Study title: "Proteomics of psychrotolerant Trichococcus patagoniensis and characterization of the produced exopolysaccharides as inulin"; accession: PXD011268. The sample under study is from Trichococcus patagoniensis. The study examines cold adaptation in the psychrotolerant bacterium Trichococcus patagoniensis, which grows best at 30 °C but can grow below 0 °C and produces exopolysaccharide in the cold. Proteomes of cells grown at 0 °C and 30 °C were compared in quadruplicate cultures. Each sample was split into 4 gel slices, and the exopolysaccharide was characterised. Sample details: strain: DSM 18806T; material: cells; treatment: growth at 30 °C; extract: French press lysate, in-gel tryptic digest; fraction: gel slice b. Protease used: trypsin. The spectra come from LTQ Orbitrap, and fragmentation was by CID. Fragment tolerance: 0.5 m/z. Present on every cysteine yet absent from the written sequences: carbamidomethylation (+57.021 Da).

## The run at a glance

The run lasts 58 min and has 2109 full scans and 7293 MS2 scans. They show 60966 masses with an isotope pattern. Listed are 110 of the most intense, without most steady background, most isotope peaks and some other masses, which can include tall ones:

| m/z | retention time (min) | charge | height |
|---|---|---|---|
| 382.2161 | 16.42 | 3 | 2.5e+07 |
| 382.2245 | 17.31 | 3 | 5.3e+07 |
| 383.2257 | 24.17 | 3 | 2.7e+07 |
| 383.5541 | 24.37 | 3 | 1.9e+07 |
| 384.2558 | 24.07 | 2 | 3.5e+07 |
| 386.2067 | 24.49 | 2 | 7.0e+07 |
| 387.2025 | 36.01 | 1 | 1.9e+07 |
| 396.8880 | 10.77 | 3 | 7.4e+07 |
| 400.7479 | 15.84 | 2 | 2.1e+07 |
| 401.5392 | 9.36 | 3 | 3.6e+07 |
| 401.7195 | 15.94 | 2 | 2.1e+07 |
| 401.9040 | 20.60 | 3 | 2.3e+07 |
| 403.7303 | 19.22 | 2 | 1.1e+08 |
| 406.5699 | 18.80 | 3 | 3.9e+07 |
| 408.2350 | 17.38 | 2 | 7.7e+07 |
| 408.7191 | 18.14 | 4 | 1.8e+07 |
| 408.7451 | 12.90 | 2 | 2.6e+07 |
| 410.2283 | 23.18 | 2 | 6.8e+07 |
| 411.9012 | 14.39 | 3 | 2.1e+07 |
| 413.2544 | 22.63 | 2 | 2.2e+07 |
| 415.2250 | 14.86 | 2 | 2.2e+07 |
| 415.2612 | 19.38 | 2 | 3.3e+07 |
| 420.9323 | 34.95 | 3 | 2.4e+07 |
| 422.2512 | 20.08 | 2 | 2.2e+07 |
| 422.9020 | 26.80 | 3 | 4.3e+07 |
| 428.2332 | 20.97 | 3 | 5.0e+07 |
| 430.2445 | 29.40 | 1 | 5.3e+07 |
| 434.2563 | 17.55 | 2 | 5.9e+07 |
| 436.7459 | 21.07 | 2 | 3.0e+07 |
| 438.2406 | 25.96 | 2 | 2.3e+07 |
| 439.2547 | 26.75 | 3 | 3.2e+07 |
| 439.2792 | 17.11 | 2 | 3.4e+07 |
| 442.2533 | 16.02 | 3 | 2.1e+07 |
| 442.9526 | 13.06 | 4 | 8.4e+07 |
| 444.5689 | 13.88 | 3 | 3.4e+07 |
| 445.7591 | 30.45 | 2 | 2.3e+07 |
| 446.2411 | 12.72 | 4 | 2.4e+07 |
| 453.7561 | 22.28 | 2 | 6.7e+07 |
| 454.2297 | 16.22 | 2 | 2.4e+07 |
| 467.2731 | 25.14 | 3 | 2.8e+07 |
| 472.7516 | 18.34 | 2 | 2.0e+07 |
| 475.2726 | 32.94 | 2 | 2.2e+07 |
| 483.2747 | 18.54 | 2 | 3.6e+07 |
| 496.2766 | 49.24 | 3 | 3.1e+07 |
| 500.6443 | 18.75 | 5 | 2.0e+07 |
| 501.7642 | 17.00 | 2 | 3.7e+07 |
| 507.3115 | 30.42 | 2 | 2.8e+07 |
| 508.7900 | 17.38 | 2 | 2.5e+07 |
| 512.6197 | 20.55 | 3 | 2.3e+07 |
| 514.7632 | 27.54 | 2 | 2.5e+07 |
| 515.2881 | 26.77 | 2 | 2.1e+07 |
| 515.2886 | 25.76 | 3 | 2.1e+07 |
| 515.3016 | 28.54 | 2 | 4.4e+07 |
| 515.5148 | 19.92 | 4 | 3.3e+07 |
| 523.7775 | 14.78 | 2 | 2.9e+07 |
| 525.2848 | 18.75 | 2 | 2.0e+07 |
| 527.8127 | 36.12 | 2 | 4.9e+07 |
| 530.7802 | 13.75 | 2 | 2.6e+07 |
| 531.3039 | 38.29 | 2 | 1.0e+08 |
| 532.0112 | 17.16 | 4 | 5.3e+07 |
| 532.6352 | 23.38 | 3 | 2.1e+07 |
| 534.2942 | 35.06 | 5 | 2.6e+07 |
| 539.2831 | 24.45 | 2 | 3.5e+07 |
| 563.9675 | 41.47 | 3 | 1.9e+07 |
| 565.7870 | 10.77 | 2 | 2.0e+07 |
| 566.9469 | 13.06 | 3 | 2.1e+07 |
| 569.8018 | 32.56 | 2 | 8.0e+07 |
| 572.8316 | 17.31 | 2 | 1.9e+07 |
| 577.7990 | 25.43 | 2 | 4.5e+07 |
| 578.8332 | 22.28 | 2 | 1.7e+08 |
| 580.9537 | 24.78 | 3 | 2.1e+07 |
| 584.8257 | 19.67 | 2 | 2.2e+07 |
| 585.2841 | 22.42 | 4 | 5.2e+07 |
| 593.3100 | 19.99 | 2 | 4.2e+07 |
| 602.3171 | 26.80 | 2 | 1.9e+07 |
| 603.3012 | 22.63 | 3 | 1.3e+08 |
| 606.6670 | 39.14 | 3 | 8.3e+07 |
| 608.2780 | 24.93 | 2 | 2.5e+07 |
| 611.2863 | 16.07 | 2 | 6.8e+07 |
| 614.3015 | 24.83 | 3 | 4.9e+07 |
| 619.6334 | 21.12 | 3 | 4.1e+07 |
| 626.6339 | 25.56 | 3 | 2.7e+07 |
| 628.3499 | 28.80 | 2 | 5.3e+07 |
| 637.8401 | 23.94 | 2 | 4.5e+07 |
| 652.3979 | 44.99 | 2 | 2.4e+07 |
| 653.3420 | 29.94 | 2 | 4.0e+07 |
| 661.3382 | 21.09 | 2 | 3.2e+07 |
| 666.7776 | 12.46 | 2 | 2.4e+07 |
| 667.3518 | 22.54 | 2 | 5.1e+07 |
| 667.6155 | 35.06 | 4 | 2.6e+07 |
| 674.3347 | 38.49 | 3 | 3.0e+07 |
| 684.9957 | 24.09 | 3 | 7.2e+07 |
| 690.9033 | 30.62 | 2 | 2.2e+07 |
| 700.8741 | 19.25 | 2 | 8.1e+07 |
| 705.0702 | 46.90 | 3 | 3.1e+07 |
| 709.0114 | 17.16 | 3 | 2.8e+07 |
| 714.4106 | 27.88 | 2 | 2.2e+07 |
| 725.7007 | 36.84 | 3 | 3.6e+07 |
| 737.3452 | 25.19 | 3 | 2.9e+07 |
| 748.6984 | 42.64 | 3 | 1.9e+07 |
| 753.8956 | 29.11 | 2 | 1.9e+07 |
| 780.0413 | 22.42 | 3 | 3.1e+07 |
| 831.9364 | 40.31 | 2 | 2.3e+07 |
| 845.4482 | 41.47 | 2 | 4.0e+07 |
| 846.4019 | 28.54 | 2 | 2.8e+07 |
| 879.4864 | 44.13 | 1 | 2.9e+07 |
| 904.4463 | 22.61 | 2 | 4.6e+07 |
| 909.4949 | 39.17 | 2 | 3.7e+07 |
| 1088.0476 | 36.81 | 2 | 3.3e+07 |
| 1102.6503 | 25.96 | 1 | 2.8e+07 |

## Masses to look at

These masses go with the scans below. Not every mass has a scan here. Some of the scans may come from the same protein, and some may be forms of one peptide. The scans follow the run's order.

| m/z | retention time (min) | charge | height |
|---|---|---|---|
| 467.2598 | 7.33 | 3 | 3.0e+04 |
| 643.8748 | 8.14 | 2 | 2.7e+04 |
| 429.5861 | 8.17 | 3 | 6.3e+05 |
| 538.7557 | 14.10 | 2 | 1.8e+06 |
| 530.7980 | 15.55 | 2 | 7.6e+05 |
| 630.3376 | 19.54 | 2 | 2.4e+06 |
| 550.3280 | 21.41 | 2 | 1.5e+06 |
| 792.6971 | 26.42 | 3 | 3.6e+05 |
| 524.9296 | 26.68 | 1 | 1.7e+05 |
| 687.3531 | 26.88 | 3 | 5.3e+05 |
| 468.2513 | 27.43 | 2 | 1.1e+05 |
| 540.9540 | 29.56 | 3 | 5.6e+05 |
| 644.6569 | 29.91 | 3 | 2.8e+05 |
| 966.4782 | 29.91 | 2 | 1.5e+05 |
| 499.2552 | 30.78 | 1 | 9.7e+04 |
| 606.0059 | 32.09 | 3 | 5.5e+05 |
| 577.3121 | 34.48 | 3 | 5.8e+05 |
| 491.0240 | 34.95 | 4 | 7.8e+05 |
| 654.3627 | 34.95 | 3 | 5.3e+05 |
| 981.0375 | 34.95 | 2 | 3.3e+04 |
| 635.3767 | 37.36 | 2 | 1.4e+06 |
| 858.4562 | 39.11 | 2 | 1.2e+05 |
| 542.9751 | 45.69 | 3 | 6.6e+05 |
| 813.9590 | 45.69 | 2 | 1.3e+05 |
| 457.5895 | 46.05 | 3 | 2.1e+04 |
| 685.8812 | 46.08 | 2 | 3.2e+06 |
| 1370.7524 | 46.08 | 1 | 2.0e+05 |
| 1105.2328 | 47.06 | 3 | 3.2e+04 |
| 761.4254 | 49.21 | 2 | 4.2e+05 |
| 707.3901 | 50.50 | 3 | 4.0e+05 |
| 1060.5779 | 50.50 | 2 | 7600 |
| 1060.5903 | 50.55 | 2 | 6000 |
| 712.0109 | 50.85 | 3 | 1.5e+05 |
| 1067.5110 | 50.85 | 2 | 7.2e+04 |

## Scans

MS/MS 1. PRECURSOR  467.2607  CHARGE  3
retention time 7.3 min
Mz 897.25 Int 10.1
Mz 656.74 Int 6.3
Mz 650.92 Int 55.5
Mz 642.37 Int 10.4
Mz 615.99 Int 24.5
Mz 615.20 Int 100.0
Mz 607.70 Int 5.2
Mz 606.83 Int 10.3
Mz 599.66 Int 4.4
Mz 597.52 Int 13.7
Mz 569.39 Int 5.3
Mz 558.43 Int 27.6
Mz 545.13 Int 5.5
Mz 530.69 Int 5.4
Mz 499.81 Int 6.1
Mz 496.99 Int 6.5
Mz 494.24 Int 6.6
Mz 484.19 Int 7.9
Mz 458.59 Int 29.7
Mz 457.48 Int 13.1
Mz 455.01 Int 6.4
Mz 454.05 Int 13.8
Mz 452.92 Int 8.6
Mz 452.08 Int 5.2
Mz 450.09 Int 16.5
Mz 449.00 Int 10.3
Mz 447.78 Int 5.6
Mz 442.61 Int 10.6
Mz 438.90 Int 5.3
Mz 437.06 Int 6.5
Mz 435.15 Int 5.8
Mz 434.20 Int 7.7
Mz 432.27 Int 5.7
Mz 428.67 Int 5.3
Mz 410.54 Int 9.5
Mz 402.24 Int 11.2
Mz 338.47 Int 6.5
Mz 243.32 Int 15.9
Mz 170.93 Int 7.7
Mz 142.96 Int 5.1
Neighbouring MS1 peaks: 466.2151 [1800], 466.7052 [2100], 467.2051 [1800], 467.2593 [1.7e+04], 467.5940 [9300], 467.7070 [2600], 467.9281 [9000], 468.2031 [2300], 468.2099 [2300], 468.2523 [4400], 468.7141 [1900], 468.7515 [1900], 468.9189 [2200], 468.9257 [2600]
Interpretation: VANQAIKGDEKAR
How sure: confident, 99%
What each peak is:
402.24 y7^2+
458.59 y8^2+
494.24 y9^2+
558.43 y10^2+
615.20 y11^2+
410.54 y11^3+
650.92 y12^2+
170.93 b2
484.19 b5
897.25 b9
449.00 b9^2+
606.83 y11-NH3^2+ or y11-H2O^2+

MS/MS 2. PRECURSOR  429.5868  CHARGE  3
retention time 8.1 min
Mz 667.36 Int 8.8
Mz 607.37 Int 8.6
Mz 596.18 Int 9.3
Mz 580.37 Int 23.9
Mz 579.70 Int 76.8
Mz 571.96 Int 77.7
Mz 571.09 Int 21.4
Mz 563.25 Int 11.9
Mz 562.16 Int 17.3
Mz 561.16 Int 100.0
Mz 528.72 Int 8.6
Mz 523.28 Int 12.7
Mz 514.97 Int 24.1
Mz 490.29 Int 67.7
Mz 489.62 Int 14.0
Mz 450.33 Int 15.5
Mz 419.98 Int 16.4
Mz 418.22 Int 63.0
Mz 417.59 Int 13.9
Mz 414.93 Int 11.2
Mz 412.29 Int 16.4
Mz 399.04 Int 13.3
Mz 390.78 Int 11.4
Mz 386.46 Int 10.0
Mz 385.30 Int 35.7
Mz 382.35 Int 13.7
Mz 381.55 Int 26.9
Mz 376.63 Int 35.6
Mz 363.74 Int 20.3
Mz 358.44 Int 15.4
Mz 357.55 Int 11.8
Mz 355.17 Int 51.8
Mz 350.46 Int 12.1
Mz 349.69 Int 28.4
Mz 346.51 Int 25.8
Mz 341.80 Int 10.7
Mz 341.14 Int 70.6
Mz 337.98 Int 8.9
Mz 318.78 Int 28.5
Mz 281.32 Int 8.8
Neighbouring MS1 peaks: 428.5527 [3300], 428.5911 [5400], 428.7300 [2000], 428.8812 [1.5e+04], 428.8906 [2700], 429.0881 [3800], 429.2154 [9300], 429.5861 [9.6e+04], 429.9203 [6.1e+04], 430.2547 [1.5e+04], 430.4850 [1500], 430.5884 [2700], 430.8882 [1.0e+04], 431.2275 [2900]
Interpretation: KLKENIASQQK
How sure: confident, 99%
What each peak is:
490.29 y4
561.16 y5
281.32 y5^2+
337.98 y6^2+
523.28 y9^2+
579.70 y10^2+
363.74 b6^2+
385.30 y3-H2O
571.09 b10^2+ or y10-H2O^2+
386.46 y3-H2O M+1
562.16 y5 M+1

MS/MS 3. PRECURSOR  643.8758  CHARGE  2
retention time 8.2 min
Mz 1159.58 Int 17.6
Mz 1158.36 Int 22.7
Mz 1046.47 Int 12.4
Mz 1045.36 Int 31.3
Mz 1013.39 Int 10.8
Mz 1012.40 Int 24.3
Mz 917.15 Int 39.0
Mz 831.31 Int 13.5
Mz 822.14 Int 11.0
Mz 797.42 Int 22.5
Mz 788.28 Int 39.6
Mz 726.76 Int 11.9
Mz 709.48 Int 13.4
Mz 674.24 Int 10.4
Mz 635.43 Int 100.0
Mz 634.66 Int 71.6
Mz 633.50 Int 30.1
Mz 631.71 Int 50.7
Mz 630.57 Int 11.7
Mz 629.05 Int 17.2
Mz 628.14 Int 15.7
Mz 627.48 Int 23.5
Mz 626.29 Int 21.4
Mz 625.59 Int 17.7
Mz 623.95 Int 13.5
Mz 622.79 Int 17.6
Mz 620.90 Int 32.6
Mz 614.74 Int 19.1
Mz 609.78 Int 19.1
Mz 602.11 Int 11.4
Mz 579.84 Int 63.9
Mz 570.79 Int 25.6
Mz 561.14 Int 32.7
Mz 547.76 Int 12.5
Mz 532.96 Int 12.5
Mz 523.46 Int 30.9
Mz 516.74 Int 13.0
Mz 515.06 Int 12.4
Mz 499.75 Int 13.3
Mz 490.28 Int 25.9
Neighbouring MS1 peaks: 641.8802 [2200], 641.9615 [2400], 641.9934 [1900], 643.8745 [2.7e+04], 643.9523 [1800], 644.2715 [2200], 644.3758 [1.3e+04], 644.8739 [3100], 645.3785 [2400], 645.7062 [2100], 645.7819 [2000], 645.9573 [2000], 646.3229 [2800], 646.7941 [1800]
Same neutral mass as scan 2, at another charge and at about the same time. The peaks in common include scan 2's y4, y5, y9^2+ and y10^2+.
Interpretation: KLKENIASQQK
How sure: confident, 99%
What each peak is:
490.28 y4
561.14 y5
674.24 y6
788.28 y7
917.15 y8
1045.36 y9
523.46 y9^2+
1158.36 y10
579.84 y10^2+
797.42 b7
1012.40 b9
570.79 b10^2+ or y10-H2O^2+
634.66 p-H2O^2+
1013.39 b9 M+1
1046.47 y9 M+1

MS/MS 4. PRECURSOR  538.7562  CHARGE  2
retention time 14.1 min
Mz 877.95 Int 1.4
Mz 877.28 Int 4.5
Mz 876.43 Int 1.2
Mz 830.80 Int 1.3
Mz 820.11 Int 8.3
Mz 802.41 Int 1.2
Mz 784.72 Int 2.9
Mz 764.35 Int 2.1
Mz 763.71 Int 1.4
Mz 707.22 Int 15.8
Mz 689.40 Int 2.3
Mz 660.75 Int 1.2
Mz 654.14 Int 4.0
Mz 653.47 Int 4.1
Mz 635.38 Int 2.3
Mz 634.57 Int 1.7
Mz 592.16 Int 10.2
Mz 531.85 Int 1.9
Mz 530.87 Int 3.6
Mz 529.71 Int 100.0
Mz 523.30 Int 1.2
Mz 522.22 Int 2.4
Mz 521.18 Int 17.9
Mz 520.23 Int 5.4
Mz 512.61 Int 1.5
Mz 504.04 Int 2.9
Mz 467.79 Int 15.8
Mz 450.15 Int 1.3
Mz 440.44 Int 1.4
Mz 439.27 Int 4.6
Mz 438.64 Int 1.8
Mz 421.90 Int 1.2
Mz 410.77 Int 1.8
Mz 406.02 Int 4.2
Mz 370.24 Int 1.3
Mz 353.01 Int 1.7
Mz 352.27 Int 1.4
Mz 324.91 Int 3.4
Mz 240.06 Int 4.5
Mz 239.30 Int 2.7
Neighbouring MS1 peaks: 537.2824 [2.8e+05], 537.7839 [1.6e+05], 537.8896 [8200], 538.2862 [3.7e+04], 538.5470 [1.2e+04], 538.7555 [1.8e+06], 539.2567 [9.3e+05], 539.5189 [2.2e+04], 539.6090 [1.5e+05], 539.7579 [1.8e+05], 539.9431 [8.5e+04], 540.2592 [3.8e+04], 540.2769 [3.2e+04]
Interpretation: QQLDADMQK
How sure: confident, 99%
What each peak is:
406.02 y3
521.18 y4
592.16 y5
707.22 y6
820.11 y7
504.04 y4-NH3
240.06 b2-NH3
654.14 b6-NH3
529.71 p-H2O^2+
522.22 y4 M+1

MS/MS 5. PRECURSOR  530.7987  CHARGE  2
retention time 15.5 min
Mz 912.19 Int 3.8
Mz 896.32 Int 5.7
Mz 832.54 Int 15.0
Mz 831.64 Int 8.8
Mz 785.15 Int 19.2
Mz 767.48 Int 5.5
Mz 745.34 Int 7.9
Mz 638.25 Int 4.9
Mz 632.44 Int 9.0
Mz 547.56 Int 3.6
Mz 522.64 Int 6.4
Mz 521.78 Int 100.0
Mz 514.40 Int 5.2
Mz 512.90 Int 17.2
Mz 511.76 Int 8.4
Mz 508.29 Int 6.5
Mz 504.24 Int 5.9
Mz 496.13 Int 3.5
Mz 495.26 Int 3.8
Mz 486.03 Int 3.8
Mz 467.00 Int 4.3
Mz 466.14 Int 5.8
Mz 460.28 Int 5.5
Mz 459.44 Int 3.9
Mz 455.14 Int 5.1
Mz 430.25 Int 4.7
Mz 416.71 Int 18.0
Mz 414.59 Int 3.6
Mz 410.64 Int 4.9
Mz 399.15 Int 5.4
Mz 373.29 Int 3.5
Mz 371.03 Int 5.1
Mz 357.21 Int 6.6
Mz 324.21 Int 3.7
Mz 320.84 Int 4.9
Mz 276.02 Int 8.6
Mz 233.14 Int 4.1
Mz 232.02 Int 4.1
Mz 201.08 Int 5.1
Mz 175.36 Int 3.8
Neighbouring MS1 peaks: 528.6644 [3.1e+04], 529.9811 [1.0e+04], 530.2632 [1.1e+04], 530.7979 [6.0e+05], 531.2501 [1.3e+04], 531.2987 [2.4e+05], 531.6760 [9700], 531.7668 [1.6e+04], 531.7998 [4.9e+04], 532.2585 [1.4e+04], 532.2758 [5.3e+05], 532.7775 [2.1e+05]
Interpretation: EVSIKVEEK
How sure: confident, 99%
What each peak is:
276.02 y2
504.24 y4
632.44 y5
745.34 y6
373.29 y6^2+
832.54 y7
416.71 y7^2+
785.15 b7
638.25 b6-H2O
767.48 b7-H2O
896.32 b8-H2O
201.08 a2
521.78 p-H2O^2+

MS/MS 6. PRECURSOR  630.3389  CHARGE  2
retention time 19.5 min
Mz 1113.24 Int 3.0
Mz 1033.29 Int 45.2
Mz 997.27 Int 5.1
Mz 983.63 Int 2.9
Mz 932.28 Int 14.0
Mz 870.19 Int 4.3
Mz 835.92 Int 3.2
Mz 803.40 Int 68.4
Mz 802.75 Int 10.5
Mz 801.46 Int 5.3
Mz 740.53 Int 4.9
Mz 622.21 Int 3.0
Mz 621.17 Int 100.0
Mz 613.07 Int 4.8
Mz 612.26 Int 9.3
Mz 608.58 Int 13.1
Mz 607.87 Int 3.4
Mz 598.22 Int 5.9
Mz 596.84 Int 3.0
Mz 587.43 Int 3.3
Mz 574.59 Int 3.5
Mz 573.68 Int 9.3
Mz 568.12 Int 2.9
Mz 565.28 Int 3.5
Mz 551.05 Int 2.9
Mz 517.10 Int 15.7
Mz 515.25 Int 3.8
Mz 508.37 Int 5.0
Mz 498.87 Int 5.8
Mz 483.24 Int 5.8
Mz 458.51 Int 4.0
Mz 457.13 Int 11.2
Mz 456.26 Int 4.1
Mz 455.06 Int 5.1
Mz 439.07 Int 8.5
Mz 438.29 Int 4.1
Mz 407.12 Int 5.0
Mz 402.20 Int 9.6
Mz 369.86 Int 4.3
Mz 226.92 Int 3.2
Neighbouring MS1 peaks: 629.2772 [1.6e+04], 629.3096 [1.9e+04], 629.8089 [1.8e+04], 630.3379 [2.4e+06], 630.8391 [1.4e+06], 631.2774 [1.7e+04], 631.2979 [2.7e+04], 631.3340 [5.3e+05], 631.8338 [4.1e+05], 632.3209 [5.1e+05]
Interpretation: ILTEPNNAM(ox)LK
How sure: confident, 99%
What each peak is:
407.12 y3
803.40 y7
402.20 y7^2+
932.28 y8
1033.29 y9
517.10 y9^2+
573.68 y10^2+
226.92 b2
457.13 b4
439.07 b4-H2O
621.17 p-H2O^2+

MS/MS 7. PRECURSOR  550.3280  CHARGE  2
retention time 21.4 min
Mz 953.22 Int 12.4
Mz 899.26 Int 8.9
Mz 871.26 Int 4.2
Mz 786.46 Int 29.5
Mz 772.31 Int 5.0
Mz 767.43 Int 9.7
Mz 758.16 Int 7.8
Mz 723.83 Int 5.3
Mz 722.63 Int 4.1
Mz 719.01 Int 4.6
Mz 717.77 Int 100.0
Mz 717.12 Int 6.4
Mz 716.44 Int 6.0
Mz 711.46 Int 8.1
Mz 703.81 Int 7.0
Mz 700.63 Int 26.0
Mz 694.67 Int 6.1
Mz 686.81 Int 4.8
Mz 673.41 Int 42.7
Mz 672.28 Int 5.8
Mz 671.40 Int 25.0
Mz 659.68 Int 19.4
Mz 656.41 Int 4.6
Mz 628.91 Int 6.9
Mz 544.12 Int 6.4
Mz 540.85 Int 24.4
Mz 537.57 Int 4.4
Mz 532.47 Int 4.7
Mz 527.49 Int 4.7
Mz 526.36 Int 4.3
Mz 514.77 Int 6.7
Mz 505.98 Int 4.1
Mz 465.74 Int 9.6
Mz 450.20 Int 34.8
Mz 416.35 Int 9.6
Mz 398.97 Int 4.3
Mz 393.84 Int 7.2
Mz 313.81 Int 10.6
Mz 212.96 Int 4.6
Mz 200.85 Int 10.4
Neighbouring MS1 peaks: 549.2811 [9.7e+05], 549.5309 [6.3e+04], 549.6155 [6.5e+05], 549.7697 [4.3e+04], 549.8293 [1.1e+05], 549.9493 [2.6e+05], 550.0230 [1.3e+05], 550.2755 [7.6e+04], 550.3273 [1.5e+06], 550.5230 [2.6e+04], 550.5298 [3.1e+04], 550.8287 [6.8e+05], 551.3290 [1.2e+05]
Interpretation: AEIIEQLRK
How sure: confident, 99%
What each peak is:
416.35 y3
544.12 y4
673.41 y5
786.46 y6
899.26 y7
450.20 y7^2+
514.77 y8^2+
200.85 b2
313.81 b3
953.22 b8

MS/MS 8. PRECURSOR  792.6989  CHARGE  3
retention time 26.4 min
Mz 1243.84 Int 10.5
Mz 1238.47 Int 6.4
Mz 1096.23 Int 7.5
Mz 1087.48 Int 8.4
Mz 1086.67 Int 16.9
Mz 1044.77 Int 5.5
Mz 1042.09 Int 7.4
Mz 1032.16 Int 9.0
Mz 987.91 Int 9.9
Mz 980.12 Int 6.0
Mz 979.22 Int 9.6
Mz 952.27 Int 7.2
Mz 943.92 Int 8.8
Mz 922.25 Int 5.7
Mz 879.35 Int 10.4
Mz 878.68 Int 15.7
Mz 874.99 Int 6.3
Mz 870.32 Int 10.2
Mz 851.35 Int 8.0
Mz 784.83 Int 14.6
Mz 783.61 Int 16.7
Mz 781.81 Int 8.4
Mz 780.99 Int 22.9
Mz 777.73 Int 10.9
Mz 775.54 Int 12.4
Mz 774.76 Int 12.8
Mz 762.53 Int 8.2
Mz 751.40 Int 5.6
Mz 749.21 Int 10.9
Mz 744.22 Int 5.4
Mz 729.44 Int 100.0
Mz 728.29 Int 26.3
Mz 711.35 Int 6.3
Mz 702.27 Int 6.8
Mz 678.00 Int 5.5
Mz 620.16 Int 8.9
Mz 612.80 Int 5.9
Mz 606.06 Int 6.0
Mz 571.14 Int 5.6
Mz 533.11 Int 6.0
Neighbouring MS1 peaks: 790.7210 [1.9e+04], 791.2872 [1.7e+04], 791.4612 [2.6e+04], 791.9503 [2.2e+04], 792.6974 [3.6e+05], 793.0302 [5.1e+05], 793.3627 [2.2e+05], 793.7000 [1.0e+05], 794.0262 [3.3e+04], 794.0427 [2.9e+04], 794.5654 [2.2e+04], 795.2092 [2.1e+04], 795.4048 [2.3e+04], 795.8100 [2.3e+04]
Interpretation: ANESATTAEHLIDCNESGSTLR
How sure: probable, 90%
What each peak is:
533.11 y5
749.21 y7
751.40 y13^2+
851.35 y15^2+
987.91 y18^2+
1096.23 y20^2+
1238.47 b12
878.68 b16^2+
922.25 b17^2+
728.29 b8-H2O
729.44 b8-NH3
620.16 y6 or b12^2+

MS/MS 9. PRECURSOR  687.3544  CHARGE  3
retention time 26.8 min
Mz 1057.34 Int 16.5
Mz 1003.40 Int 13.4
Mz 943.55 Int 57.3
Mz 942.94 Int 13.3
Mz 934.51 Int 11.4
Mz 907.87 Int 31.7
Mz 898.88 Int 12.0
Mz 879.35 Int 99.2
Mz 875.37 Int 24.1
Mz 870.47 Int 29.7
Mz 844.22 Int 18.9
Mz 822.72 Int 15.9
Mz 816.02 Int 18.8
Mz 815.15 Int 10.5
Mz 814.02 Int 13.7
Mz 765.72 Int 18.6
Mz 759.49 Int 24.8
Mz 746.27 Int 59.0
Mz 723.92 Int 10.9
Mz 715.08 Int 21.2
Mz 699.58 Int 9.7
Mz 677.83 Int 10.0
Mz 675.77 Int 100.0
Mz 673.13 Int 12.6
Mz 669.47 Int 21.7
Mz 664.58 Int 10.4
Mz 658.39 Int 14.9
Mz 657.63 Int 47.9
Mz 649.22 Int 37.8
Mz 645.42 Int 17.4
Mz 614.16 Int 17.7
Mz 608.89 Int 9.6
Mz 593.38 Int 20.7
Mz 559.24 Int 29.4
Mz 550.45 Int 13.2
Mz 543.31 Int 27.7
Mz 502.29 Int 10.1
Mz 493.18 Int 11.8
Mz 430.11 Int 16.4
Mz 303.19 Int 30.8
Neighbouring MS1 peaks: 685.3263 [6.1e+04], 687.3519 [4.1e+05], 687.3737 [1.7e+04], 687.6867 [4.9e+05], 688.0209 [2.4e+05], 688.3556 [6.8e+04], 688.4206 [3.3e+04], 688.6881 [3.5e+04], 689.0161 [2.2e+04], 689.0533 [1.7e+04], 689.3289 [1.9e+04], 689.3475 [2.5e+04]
Interpretation: KMAVIATEVNQETDNIGAR
How sure: confident, 99%
What each peak is:
303.19 y3
645.42 y6
746.27 y7
875.37 y8
1003.40 y9
502.29 y9^2+
559.24 y10^2+
608.89 y11^2+
673.13 y12^2+
723.92 y13^2+
759.49 y14^2+
816.02 y15^2+
430.11 b4
543.31 b5
614.16 b6
844.22 b8
1057.34 b10
593.38 b11^2+
657.63 b12^2+
765.72 b14^2+
822.72 b15^2+
879.35 b16^2+
907.87 b17^2+
814.02 b15-H2O^2+
870.47 b16-H2O^2+
898.88 b17-H2O^2+
934.51 b18-H2O^2+
649.22 b12-H2O^2+ or b12-NH3^2+
943.55 b18^2+ or b9

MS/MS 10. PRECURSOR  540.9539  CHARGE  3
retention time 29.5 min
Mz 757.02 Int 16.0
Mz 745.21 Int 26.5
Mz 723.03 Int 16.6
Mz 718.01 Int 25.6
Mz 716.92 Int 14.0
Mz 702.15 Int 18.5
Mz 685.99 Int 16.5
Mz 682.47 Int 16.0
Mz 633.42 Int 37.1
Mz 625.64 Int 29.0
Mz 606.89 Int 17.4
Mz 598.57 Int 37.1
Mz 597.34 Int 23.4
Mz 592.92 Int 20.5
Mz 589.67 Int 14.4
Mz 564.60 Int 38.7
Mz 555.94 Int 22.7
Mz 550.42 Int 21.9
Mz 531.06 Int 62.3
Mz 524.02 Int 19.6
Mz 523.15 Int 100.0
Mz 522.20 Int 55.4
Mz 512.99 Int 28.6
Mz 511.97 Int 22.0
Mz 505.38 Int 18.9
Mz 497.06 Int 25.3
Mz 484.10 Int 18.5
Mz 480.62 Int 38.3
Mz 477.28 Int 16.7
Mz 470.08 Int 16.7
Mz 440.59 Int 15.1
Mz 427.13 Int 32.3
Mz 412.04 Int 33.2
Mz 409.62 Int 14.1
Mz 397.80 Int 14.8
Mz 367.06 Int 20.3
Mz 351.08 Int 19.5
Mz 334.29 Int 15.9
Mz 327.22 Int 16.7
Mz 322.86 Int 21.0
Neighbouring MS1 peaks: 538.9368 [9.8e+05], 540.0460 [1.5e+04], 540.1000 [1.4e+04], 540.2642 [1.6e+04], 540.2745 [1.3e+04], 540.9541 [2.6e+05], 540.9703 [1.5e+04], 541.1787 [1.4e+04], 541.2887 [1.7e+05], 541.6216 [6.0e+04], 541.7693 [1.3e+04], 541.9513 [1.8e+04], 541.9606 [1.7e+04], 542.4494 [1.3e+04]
Interpretation: none found

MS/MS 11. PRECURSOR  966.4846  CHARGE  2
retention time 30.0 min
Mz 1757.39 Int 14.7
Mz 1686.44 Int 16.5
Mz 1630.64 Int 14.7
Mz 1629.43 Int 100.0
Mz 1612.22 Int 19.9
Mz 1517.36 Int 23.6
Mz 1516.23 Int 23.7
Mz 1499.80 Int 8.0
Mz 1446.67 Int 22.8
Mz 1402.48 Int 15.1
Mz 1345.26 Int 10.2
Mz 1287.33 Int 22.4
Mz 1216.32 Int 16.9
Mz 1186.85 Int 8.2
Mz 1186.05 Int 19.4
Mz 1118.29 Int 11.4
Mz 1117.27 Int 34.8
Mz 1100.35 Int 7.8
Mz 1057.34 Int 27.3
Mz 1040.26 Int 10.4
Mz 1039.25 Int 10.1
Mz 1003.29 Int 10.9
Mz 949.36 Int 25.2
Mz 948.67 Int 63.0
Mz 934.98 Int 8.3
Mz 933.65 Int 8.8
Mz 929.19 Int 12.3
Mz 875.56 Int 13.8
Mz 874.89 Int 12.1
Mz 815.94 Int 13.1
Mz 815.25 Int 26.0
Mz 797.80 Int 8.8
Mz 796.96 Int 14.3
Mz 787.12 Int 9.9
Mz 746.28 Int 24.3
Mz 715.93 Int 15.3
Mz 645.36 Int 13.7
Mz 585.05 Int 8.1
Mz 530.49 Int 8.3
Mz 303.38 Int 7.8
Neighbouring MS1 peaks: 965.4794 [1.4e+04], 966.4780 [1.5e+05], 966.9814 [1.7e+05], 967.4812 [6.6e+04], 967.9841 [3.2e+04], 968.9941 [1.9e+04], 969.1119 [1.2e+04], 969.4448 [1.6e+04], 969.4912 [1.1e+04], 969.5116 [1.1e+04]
Compared with scan 9, the neutral mass is about 128.09 Da lighter. The peaks in common include scan 9's y6, y7, y9 and y15^2+. Moved by the same mass: scan 9's b8 to 715.93 (b7 here), b10 to 929.19 (b9 here).
Interpretation: MAVIATEVNQETDNIGAR
How sure: confident, 99%
What each peak is:
645.36 y6
746.28 y7
1003.29 y9
1117.27 y10
1216.32 y11
1345.26 y12
1446.67 y13
815.94 y15^2+
715.93 b7
815.25 b8
929.19 b9
1057.34 b10
1287.33 b12
1402.48 b13
1516.23 b14
1629.43 b15
1686.44 b16
1757.39 b17
1100.35 y10-NH3
1039.25 b10-H2O
1040.26 b10-NH3
787.12 a8
1118.29 y10 M+1

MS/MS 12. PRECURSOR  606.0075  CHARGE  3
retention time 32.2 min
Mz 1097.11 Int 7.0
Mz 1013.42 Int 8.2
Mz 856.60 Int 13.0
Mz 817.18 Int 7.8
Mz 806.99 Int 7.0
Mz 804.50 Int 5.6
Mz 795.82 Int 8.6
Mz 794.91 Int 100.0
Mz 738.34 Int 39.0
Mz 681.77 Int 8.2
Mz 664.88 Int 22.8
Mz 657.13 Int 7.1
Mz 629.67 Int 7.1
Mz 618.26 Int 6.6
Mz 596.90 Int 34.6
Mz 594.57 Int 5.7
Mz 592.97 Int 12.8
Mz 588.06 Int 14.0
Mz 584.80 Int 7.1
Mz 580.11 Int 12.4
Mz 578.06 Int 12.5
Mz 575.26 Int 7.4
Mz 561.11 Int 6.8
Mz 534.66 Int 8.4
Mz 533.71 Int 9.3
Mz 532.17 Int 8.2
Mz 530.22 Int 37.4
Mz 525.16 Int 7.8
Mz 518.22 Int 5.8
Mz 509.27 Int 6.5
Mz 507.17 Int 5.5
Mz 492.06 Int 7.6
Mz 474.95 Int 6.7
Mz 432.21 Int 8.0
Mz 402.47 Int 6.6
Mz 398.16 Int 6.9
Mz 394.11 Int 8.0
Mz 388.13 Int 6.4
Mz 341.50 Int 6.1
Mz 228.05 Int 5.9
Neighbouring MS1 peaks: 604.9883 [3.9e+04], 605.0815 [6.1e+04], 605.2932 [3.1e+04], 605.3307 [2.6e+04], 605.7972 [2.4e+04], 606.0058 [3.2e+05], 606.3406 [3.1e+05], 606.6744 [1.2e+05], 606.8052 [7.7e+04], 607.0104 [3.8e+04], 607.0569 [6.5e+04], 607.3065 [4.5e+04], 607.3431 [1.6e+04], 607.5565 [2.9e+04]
Interpretation: NILM(ox)IGPTGVGKTELTR
How sure: probable, 90%
What each peak is:
518.22 y4
804.50 y7
580.11 y11^2+
664.88 y13^2+
738.34 y14^2+
794.91 y15^2+
530.22 y15^3+
228.05 b2
856.60 b8

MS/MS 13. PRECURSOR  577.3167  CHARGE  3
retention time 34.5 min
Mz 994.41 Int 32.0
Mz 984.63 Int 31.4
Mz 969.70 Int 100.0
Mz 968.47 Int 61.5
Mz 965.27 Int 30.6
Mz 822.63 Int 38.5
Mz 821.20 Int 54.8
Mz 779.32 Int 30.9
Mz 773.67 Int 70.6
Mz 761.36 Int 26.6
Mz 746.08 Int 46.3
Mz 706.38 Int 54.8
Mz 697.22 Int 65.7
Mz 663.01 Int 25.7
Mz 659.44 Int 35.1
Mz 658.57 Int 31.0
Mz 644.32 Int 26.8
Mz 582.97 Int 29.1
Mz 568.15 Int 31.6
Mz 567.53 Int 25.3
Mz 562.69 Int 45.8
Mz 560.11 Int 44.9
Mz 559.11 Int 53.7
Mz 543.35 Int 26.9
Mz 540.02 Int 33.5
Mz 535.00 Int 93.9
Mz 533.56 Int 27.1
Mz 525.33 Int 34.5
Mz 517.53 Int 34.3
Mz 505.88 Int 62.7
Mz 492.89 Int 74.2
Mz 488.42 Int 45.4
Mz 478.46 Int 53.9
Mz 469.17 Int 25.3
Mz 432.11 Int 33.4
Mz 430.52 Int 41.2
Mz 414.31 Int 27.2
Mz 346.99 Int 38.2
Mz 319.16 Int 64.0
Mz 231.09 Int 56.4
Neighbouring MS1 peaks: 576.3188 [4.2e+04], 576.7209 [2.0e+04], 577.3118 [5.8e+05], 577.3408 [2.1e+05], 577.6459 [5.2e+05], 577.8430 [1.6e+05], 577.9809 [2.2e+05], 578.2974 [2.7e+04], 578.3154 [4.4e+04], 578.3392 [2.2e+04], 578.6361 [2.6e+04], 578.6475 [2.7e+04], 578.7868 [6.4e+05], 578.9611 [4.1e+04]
Interpretation: LASRPGLTGMWQISGR
How sure: probable, 90%
What each peak is:
319.16 y3
432.11 y4
746.08 y6
773.67 y14^2+
525.33 b5
492.89 b10^2+
706.38 b13^2+
414.31 y4-H2O
543.35 y5-NH3
533.56 y15-H2O^3+

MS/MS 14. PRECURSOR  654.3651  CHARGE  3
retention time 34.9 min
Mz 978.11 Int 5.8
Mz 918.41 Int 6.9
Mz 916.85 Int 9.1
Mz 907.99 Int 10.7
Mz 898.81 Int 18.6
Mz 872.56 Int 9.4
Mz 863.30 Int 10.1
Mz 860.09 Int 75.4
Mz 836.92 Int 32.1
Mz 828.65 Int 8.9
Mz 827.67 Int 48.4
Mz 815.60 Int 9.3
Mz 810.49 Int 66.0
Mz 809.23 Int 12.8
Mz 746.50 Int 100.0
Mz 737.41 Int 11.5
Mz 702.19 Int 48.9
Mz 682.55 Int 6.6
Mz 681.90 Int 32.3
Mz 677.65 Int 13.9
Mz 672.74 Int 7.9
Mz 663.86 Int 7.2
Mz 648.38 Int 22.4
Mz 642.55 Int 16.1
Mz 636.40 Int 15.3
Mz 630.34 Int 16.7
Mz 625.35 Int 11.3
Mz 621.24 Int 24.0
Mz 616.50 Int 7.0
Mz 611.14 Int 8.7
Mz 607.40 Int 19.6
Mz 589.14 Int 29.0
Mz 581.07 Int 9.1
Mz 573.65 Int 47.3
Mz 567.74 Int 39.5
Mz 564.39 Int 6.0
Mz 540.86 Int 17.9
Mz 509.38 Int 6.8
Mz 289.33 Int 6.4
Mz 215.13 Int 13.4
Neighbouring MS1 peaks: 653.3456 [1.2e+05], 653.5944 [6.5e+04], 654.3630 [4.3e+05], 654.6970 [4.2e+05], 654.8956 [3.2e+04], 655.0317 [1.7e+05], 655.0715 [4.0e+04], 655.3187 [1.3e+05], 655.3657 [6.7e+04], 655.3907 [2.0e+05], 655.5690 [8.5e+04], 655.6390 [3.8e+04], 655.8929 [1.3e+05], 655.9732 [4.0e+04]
Interpretation: EIVKELDRYIIGQDAAK
How sure: confident, 99%
What each peak is:
589.14 y6
702.19 y7
567.74 y10^2+
625.35 y11^2+
681.90 y12^2+
746.50 y13^2+
810.49 y14^2+
540.86 y14^3+
860.09 y15^2+
916.85 y16^2+
630.34 b10^2+
836.92 b14^2+
872.56 b15^2+
907.99 b16^2+
616.50 y11-H2O^2+
672.74 y12-H2O^2+
737.41 y13-H2O^2+
581.07 b5-H2O
809.23 b7-H2O
621.24 b10-H2O^2+
863.30 b15-H2O^2+
898.81 b16-H2O^2+
215.13 a2
573.65 b9^2+ or y15^3+
648.38 p-H2O^3+

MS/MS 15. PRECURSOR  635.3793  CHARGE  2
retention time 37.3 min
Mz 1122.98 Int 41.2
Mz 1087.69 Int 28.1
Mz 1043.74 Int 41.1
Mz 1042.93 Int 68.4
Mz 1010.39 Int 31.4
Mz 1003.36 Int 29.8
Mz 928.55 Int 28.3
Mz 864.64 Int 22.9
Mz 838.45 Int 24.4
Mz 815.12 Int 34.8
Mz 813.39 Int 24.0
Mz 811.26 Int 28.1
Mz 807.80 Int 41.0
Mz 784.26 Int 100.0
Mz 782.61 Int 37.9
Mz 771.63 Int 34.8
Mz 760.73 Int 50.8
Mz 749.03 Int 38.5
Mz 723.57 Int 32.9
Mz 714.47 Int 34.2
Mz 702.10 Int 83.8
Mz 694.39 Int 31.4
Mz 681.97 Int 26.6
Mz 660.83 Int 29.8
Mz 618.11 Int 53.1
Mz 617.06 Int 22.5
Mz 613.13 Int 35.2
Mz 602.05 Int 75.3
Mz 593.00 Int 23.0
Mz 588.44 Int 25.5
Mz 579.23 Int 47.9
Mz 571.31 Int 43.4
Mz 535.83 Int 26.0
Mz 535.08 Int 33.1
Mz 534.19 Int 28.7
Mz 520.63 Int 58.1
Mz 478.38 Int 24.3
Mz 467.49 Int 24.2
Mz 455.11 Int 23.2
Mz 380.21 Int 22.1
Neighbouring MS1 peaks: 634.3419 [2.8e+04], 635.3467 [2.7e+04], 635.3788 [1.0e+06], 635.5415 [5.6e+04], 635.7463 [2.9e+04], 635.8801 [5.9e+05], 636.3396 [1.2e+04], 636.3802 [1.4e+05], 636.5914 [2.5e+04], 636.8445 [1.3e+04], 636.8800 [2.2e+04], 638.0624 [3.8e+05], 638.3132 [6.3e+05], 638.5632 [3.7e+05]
Interpretation: ILDLINEQALK
How sure: confident, 99%
What each peak is:
702.10 y6
815.12 y7
928.55 y8
455.11 b4
811.26 b7
1010.39 b9

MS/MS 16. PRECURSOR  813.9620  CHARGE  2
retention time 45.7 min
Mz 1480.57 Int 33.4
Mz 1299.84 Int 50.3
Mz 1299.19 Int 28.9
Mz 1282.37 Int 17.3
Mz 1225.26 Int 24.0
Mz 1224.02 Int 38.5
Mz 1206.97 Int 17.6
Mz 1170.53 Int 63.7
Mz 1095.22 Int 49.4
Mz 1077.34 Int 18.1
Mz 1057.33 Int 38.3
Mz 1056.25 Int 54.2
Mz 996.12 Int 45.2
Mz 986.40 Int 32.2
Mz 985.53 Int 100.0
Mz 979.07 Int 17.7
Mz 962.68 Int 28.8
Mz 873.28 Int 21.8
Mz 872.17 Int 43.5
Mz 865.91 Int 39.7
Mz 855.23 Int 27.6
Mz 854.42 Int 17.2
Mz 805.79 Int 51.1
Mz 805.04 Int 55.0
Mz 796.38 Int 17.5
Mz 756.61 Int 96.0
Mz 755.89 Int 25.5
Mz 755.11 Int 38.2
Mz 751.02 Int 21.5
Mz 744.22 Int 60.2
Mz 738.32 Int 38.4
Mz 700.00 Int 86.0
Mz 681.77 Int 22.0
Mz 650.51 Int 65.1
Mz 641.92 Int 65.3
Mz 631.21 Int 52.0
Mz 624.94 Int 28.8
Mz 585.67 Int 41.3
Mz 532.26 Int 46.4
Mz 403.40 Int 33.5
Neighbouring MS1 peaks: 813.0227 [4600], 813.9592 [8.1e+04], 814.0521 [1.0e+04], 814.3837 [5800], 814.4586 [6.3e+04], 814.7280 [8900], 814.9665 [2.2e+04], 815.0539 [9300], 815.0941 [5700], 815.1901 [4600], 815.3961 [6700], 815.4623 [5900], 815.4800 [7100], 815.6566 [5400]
Interpretation: DLVENAIQIVEKQK
How sure: confident, 99%
What each peak is:
532.26 y4
631.21 y5
744.22 y6
872.17 y7
985.53 y8
1056.25 y9
1170.53 y10
585.67 y10^2+
650.51 y11^2+
700.00 y12^2+
756.61 y13^2+
641.92 b6
755.11 b7
996.12 b9
1095.22 b10
1480.57 b13
854.42 y7-H2O
1282.37 y11-NH3
624.94 b6-NH3
1077.34 b10-H2O
855.23 y7-NH3 or a8
805.04 p-H2O^2+
873.28 y7 M+1
986.40 y8 M+1
1057.33 y9 M+1

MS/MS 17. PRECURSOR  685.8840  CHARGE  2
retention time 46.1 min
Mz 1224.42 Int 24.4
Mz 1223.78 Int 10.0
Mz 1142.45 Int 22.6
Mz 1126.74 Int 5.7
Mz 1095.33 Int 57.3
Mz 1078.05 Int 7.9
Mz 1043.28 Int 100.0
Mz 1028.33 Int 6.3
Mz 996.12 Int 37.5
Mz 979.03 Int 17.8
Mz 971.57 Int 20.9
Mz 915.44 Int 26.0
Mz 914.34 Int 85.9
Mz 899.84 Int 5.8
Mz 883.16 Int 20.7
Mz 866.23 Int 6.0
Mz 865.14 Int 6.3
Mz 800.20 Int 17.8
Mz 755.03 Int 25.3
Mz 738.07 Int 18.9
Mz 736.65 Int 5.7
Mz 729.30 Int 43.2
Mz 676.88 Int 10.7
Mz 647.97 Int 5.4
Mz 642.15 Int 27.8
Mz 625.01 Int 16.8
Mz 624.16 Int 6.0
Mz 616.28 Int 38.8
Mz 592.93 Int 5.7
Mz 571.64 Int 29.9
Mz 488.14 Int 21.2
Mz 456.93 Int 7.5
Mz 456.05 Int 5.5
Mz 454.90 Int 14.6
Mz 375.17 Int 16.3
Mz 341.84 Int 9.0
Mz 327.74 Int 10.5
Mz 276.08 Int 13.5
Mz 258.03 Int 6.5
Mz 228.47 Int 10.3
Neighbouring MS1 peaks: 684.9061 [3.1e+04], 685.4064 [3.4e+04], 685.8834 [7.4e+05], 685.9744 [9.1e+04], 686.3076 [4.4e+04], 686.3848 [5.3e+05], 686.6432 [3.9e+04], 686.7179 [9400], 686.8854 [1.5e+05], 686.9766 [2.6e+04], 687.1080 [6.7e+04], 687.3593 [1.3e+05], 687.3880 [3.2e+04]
Compared with scan 16, this peptide measures about 256.16 Da lighter. The peaks in common include scan 16's b6, b7, b9 and b10. Moved by the same mass: scan 16's b13 to 1224.42 (b11 here), y4 to 276.08 (y2 here), y5 to 375.17 (y3 here), y6 to 488.14 (y4 here), y7 to 616.28 (y5 here).
Interpretation: DLVENAIQIVEK
How sure: confident, 99%
What each peak is:
276.08 y2
375.17 y3
488.14 y4
616.28 y5
729.30 y6
800.20 y7
914.34 y8
1043.28 y9
1142.45 y10
571.64 y10^2+
327.74 b3
456.93 b4
642.15 b6
755.03 b7
883.16 b8
996.12 b9
1095.33 b10
1224.42 b11
258.03 y2-H2O
624.16 b6-H2O
625.01 b6-NH3
738.07 b7-NH3
865.14 b8-H2O
676.88 p-H2O^2+
915.44 y8 M+1

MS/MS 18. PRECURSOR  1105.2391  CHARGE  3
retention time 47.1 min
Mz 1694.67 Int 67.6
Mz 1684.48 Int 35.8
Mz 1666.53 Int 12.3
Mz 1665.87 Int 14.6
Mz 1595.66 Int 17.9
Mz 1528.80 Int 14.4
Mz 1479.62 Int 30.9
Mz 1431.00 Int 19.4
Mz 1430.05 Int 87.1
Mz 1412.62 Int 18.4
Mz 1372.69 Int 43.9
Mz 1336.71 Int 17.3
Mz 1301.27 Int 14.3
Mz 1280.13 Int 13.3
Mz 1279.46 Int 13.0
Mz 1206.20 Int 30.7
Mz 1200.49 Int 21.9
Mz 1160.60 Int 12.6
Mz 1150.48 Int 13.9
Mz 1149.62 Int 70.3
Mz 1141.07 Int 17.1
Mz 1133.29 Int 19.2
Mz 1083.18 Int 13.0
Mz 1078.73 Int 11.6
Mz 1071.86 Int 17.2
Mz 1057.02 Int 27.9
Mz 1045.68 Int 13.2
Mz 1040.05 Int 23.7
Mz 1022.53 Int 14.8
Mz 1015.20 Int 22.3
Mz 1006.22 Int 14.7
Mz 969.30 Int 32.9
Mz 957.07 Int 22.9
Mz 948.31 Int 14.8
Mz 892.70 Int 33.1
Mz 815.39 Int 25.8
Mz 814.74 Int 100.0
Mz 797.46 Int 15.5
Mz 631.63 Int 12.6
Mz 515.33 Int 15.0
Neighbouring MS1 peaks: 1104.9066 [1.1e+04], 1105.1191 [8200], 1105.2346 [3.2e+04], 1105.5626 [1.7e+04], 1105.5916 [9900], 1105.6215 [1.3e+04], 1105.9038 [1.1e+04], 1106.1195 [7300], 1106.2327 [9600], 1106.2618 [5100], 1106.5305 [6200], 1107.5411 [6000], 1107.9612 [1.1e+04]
Interpretation: GLAIVDADM(ox)IGQTVQGVPVVATDDTLHEYLR at M+1
How sure: probable, 90%
What each peak is:
631.63 y10^2+
814.74 y14^2+
892.70 y16^2+
957.07 y17^2+
1006.22 y18^2+
1057.02 y19^2+
1149.62 y21^2+
1206.20 y22^2+
1279.46 y23^2+
1336.71 y24^2+
1372.69 y25^2+
1430.05 y26^2+
1479.62 y27^2+
1015.20 b10
1200.49 b12
1301.27 b13
1684.48 b17
1666.53 b17-H2O

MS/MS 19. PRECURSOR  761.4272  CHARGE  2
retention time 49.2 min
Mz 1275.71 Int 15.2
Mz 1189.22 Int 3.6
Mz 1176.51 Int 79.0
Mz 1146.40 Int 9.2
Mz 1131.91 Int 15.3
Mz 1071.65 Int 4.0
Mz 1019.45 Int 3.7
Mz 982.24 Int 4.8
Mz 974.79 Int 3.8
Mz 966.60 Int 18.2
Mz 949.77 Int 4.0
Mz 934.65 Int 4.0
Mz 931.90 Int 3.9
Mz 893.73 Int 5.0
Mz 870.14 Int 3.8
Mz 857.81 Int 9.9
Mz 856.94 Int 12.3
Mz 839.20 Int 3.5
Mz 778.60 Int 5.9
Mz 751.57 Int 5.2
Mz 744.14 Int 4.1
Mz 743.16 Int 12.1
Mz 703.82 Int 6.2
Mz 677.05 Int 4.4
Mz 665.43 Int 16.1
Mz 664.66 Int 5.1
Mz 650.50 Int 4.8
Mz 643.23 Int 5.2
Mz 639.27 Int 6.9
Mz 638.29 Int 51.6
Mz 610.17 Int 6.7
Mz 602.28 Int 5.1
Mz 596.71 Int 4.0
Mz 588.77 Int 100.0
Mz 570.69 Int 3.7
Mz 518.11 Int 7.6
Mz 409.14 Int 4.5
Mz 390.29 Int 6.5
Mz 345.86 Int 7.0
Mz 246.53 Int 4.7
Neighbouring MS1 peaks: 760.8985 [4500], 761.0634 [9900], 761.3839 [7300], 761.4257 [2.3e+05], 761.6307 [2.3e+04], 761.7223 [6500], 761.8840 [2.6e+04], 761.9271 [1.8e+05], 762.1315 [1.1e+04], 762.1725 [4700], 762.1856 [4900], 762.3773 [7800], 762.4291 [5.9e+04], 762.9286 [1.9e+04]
Interpretation: FVVPISTLFQGASR
How sure: confident, 99%
What each peak is:
390.29 y4
518.11 y5
665.43 y6
778.60 y7
966.60 y9
1176.51 y11
588.77 y11^2+
1275.71 y12
638.29 y12^2+
643.23 b6

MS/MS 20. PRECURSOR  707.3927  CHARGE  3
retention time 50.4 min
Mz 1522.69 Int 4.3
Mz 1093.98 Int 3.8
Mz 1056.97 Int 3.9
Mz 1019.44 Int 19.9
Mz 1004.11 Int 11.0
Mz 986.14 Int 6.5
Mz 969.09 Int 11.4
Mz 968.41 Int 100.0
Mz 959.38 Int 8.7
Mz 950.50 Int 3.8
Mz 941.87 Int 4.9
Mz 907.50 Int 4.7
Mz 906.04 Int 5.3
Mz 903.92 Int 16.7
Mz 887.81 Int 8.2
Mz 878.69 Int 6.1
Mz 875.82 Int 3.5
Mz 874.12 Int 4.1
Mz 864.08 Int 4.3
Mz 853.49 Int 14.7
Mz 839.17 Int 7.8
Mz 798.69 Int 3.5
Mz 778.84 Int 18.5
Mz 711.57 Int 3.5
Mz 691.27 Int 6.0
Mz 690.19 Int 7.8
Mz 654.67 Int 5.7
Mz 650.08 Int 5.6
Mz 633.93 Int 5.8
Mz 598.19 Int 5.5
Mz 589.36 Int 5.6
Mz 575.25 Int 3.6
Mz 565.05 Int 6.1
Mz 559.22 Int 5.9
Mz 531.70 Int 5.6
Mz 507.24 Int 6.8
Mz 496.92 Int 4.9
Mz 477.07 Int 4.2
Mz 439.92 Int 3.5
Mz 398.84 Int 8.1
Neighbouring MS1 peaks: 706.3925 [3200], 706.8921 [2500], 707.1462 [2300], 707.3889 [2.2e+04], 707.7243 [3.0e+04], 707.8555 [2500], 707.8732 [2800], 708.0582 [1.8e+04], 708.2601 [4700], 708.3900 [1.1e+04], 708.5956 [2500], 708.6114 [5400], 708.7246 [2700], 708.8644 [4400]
Interpretation: LAETNGIIFIDEIDKITSK
How sure: probable, 90%
What each peak is:
711.57 y12^2+
853.49 y15^2+
903.92 y16^2+
968.41 y17^2+
1004.11 y18^2+
959.38 b9
650.08 b12-H2O^2+

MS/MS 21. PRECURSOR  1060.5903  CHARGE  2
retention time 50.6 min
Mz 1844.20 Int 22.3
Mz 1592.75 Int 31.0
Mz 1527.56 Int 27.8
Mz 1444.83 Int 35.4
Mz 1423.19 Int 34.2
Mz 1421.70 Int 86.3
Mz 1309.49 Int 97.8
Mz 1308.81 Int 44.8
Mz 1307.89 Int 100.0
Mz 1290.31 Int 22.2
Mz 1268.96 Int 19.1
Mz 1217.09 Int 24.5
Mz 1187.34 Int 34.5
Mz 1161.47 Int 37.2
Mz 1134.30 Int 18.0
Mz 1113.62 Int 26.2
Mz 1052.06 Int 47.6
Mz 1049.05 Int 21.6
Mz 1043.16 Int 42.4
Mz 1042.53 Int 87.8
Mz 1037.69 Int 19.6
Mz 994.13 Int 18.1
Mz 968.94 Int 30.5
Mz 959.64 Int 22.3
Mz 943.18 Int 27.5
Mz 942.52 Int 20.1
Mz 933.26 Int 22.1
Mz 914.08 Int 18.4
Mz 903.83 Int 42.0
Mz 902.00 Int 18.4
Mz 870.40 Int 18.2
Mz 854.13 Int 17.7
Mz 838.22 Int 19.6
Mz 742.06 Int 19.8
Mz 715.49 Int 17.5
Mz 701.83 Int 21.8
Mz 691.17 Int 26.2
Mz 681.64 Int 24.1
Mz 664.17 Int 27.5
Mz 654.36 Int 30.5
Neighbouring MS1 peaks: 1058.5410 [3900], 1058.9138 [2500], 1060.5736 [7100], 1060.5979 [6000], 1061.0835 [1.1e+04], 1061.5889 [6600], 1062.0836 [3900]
Interpretation: LAETNGIIFIDEIDKITSK
How sure: probable, 90%
What each peak is:
691.17 y6
933.26 y8
1161.47 y10
1421.70 y12
903.83 y16^2+
968.94 y17^2+
1187.34 b11
942.52 b9-NH3
1527.56 b14-NH3
959.64 b9 or y17-H2O^2+

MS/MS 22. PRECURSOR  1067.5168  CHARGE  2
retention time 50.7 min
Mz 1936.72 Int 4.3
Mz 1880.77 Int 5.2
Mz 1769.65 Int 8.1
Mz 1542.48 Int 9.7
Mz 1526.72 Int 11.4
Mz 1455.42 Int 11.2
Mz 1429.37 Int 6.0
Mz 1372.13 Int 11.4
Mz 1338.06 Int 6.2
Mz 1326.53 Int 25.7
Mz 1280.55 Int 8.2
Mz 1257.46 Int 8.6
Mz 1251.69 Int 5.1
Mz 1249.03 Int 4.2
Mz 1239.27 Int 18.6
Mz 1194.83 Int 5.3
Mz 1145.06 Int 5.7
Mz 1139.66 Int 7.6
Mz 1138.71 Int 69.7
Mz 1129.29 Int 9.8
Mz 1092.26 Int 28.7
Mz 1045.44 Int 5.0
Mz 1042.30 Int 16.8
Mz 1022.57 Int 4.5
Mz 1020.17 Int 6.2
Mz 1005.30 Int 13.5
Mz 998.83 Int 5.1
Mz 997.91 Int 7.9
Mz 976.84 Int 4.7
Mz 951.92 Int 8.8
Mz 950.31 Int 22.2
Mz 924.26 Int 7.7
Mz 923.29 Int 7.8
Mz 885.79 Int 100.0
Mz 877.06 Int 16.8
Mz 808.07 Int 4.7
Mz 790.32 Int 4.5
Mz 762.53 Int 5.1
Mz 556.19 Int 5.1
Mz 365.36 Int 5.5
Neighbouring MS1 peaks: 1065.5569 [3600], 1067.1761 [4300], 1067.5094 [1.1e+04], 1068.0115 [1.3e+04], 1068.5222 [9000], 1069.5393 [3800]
Interpretation: YAEPFAESFSQDGLGGLFAK
How sure: confident, 99%
What each peak is:
1005.30 y10
1092.26 y11
1326.53 y13
1455.42 y14
1526.72 y15
885.79 y17^2+
950.31 y18^2+
808.07 b7
1042.30 b9
1129.29 b10
1257.46 b11
1372.13 b12
1429.37 b13
1542.48 b14
1769.65 b17
976.84 y19-H2O^2+
790.32 b7-H2O
877.06 b8-H2O or y9
1239.27 b11-H2O or y12

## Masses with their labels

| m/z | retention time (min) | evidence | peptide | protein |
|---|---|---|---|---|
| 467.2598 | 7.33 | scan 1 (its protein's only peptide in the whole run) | VANQAIKGDEKAR | Putative hemolysin (A0A2T5IR00) (rests on one peptide) |
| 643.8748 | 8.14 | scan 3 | KLKENIASQQK | cshB |
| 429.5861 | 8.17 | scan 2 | KLKENIASQQK | cshB |
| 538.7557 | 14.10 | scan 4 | QQLDADMQK | hslU |
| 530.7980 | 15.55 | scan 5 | EVSIKVEEK | hslU |
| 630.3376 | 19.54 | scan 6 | ILTEPNNAM(ox)LK | hslU |
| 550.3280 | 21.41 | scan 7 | AEIIEQLRK | hslU |
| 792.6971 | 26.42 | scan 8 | ANESATTAEHLIDCNESGSTLR | aroA |
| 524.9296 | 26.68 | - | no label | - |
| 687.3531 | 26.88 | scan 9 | KMAVIATEVNQETDNIGAR | hslU |
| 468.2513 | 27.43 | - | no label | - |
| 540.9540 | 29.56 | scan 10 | no label | - |
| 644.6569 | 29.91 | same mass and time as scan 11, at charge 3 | MAVIATEVNQETDNIGAR | hslU |
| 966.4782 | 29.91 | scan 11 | MAVIATEVNQETDNIGAR | hslU |
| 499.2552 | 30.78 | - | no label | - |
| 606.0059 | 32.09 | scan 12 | NILM(ox)IGPTGVGKTELTR | hslU |
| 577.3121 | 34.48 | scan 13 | LASRPGLTGMWQISGR | Exopolysaccharide biosynthesis polyprenyl glycosylphosphotransferase (A0A2T5IQ32) |
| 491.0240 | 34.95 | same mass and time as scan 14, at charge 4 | EIVKELDRYIIGQDAAK | hslU |
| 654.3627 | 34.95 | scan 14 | EIVKELDRYIIGQDAAK | hslU |
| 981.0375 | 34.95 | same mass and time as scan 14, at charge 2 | EIVKELDRYIIGQDAAK | hslU |
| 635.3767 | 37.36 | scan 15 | ILDLINEQALK | cshB |
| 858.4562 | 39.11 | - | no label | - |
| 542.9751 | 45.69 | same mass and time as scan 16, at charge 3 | DLVENAIQIVEKQK | hslU |
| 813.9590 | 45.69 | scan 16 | DLVENAIQIVEKQK | hslU |
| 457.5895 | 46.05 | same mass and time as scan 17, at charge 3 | DLVENAIQIVEK | hslU |
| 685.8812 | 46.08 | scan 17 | DLVENAIQIVEK | hslU |
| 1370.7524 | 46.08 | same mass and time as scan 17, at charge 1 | DLVENAIQIVEK | hslU |
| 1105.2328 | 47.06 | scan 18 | GLAIVDADM(ox)IGQTVQGVPVVATDDTLHEYLR at M+1 | Exopolysaccharide biosynthesis polyprenyl glycosylphosphotransferase (A0A2T5IQ32) |
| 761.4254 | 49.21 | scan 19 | FVVPISTLFQGASR | aroA |
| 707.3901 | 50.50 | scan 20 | LAETNGIIFIDEIDKITSK | hslU |
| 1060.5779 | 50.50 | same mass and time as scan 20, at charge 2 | LAETNGIIFIDEIDKITSK | hslU |
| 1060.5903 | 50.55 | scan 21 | LAETNGIIFIDEIDKITSK | hslU |
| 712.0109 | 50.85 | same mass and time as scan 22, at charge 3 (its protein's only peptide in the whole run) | YAEPFAESFSQDGLGGLFAK | Putative aminopeptidase FrvX (A0A2T5IQY4) (rests on one peptide) |
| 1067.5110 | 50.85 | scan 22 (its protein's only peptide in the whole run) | YAEPFAESFSQDGLGGLFAK | Putative aminopeptidase FrvX (A0A2T5IQY4) (rests on one peptide) |

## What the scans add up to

- Scans 2, 3 and 15: 2 peptides of DEAD-box ATP-dependent RNA helicase CshB (cshB, A0A2T5ILC8). These scans cover residues 133-143 and 416-426 of its 438 residues.
- Scans 4, 5, 6, 7, 9, 11, 12, 14, 16, 17, 20 and 21: 11 peptides of ATP-dependent protease ATPase subunit HslU (hslU, A0A2T5IKV0). These scans cover residues 11-27, 41-49, 55-71, 105-118, 186-194, 201-209, 273-291, 369-379 and 401-419 of its 469 residues.
- Scans 8 and 19: 2 peptides of 3-phosphoshikimate 1-carboxyvinyltransferase (aroA, A0A2T5IN57). These scans cover residues 83-118 of its 431 residues.
- Scans 13 and 18: 2 peptides of Exopolysaccharide biosynthesis polyprenyl glycosylphosphotransferase (C8U37_10234, A0A2T5IQ32). These scans cover residues 174-204 and 412-427 of its 470 residues.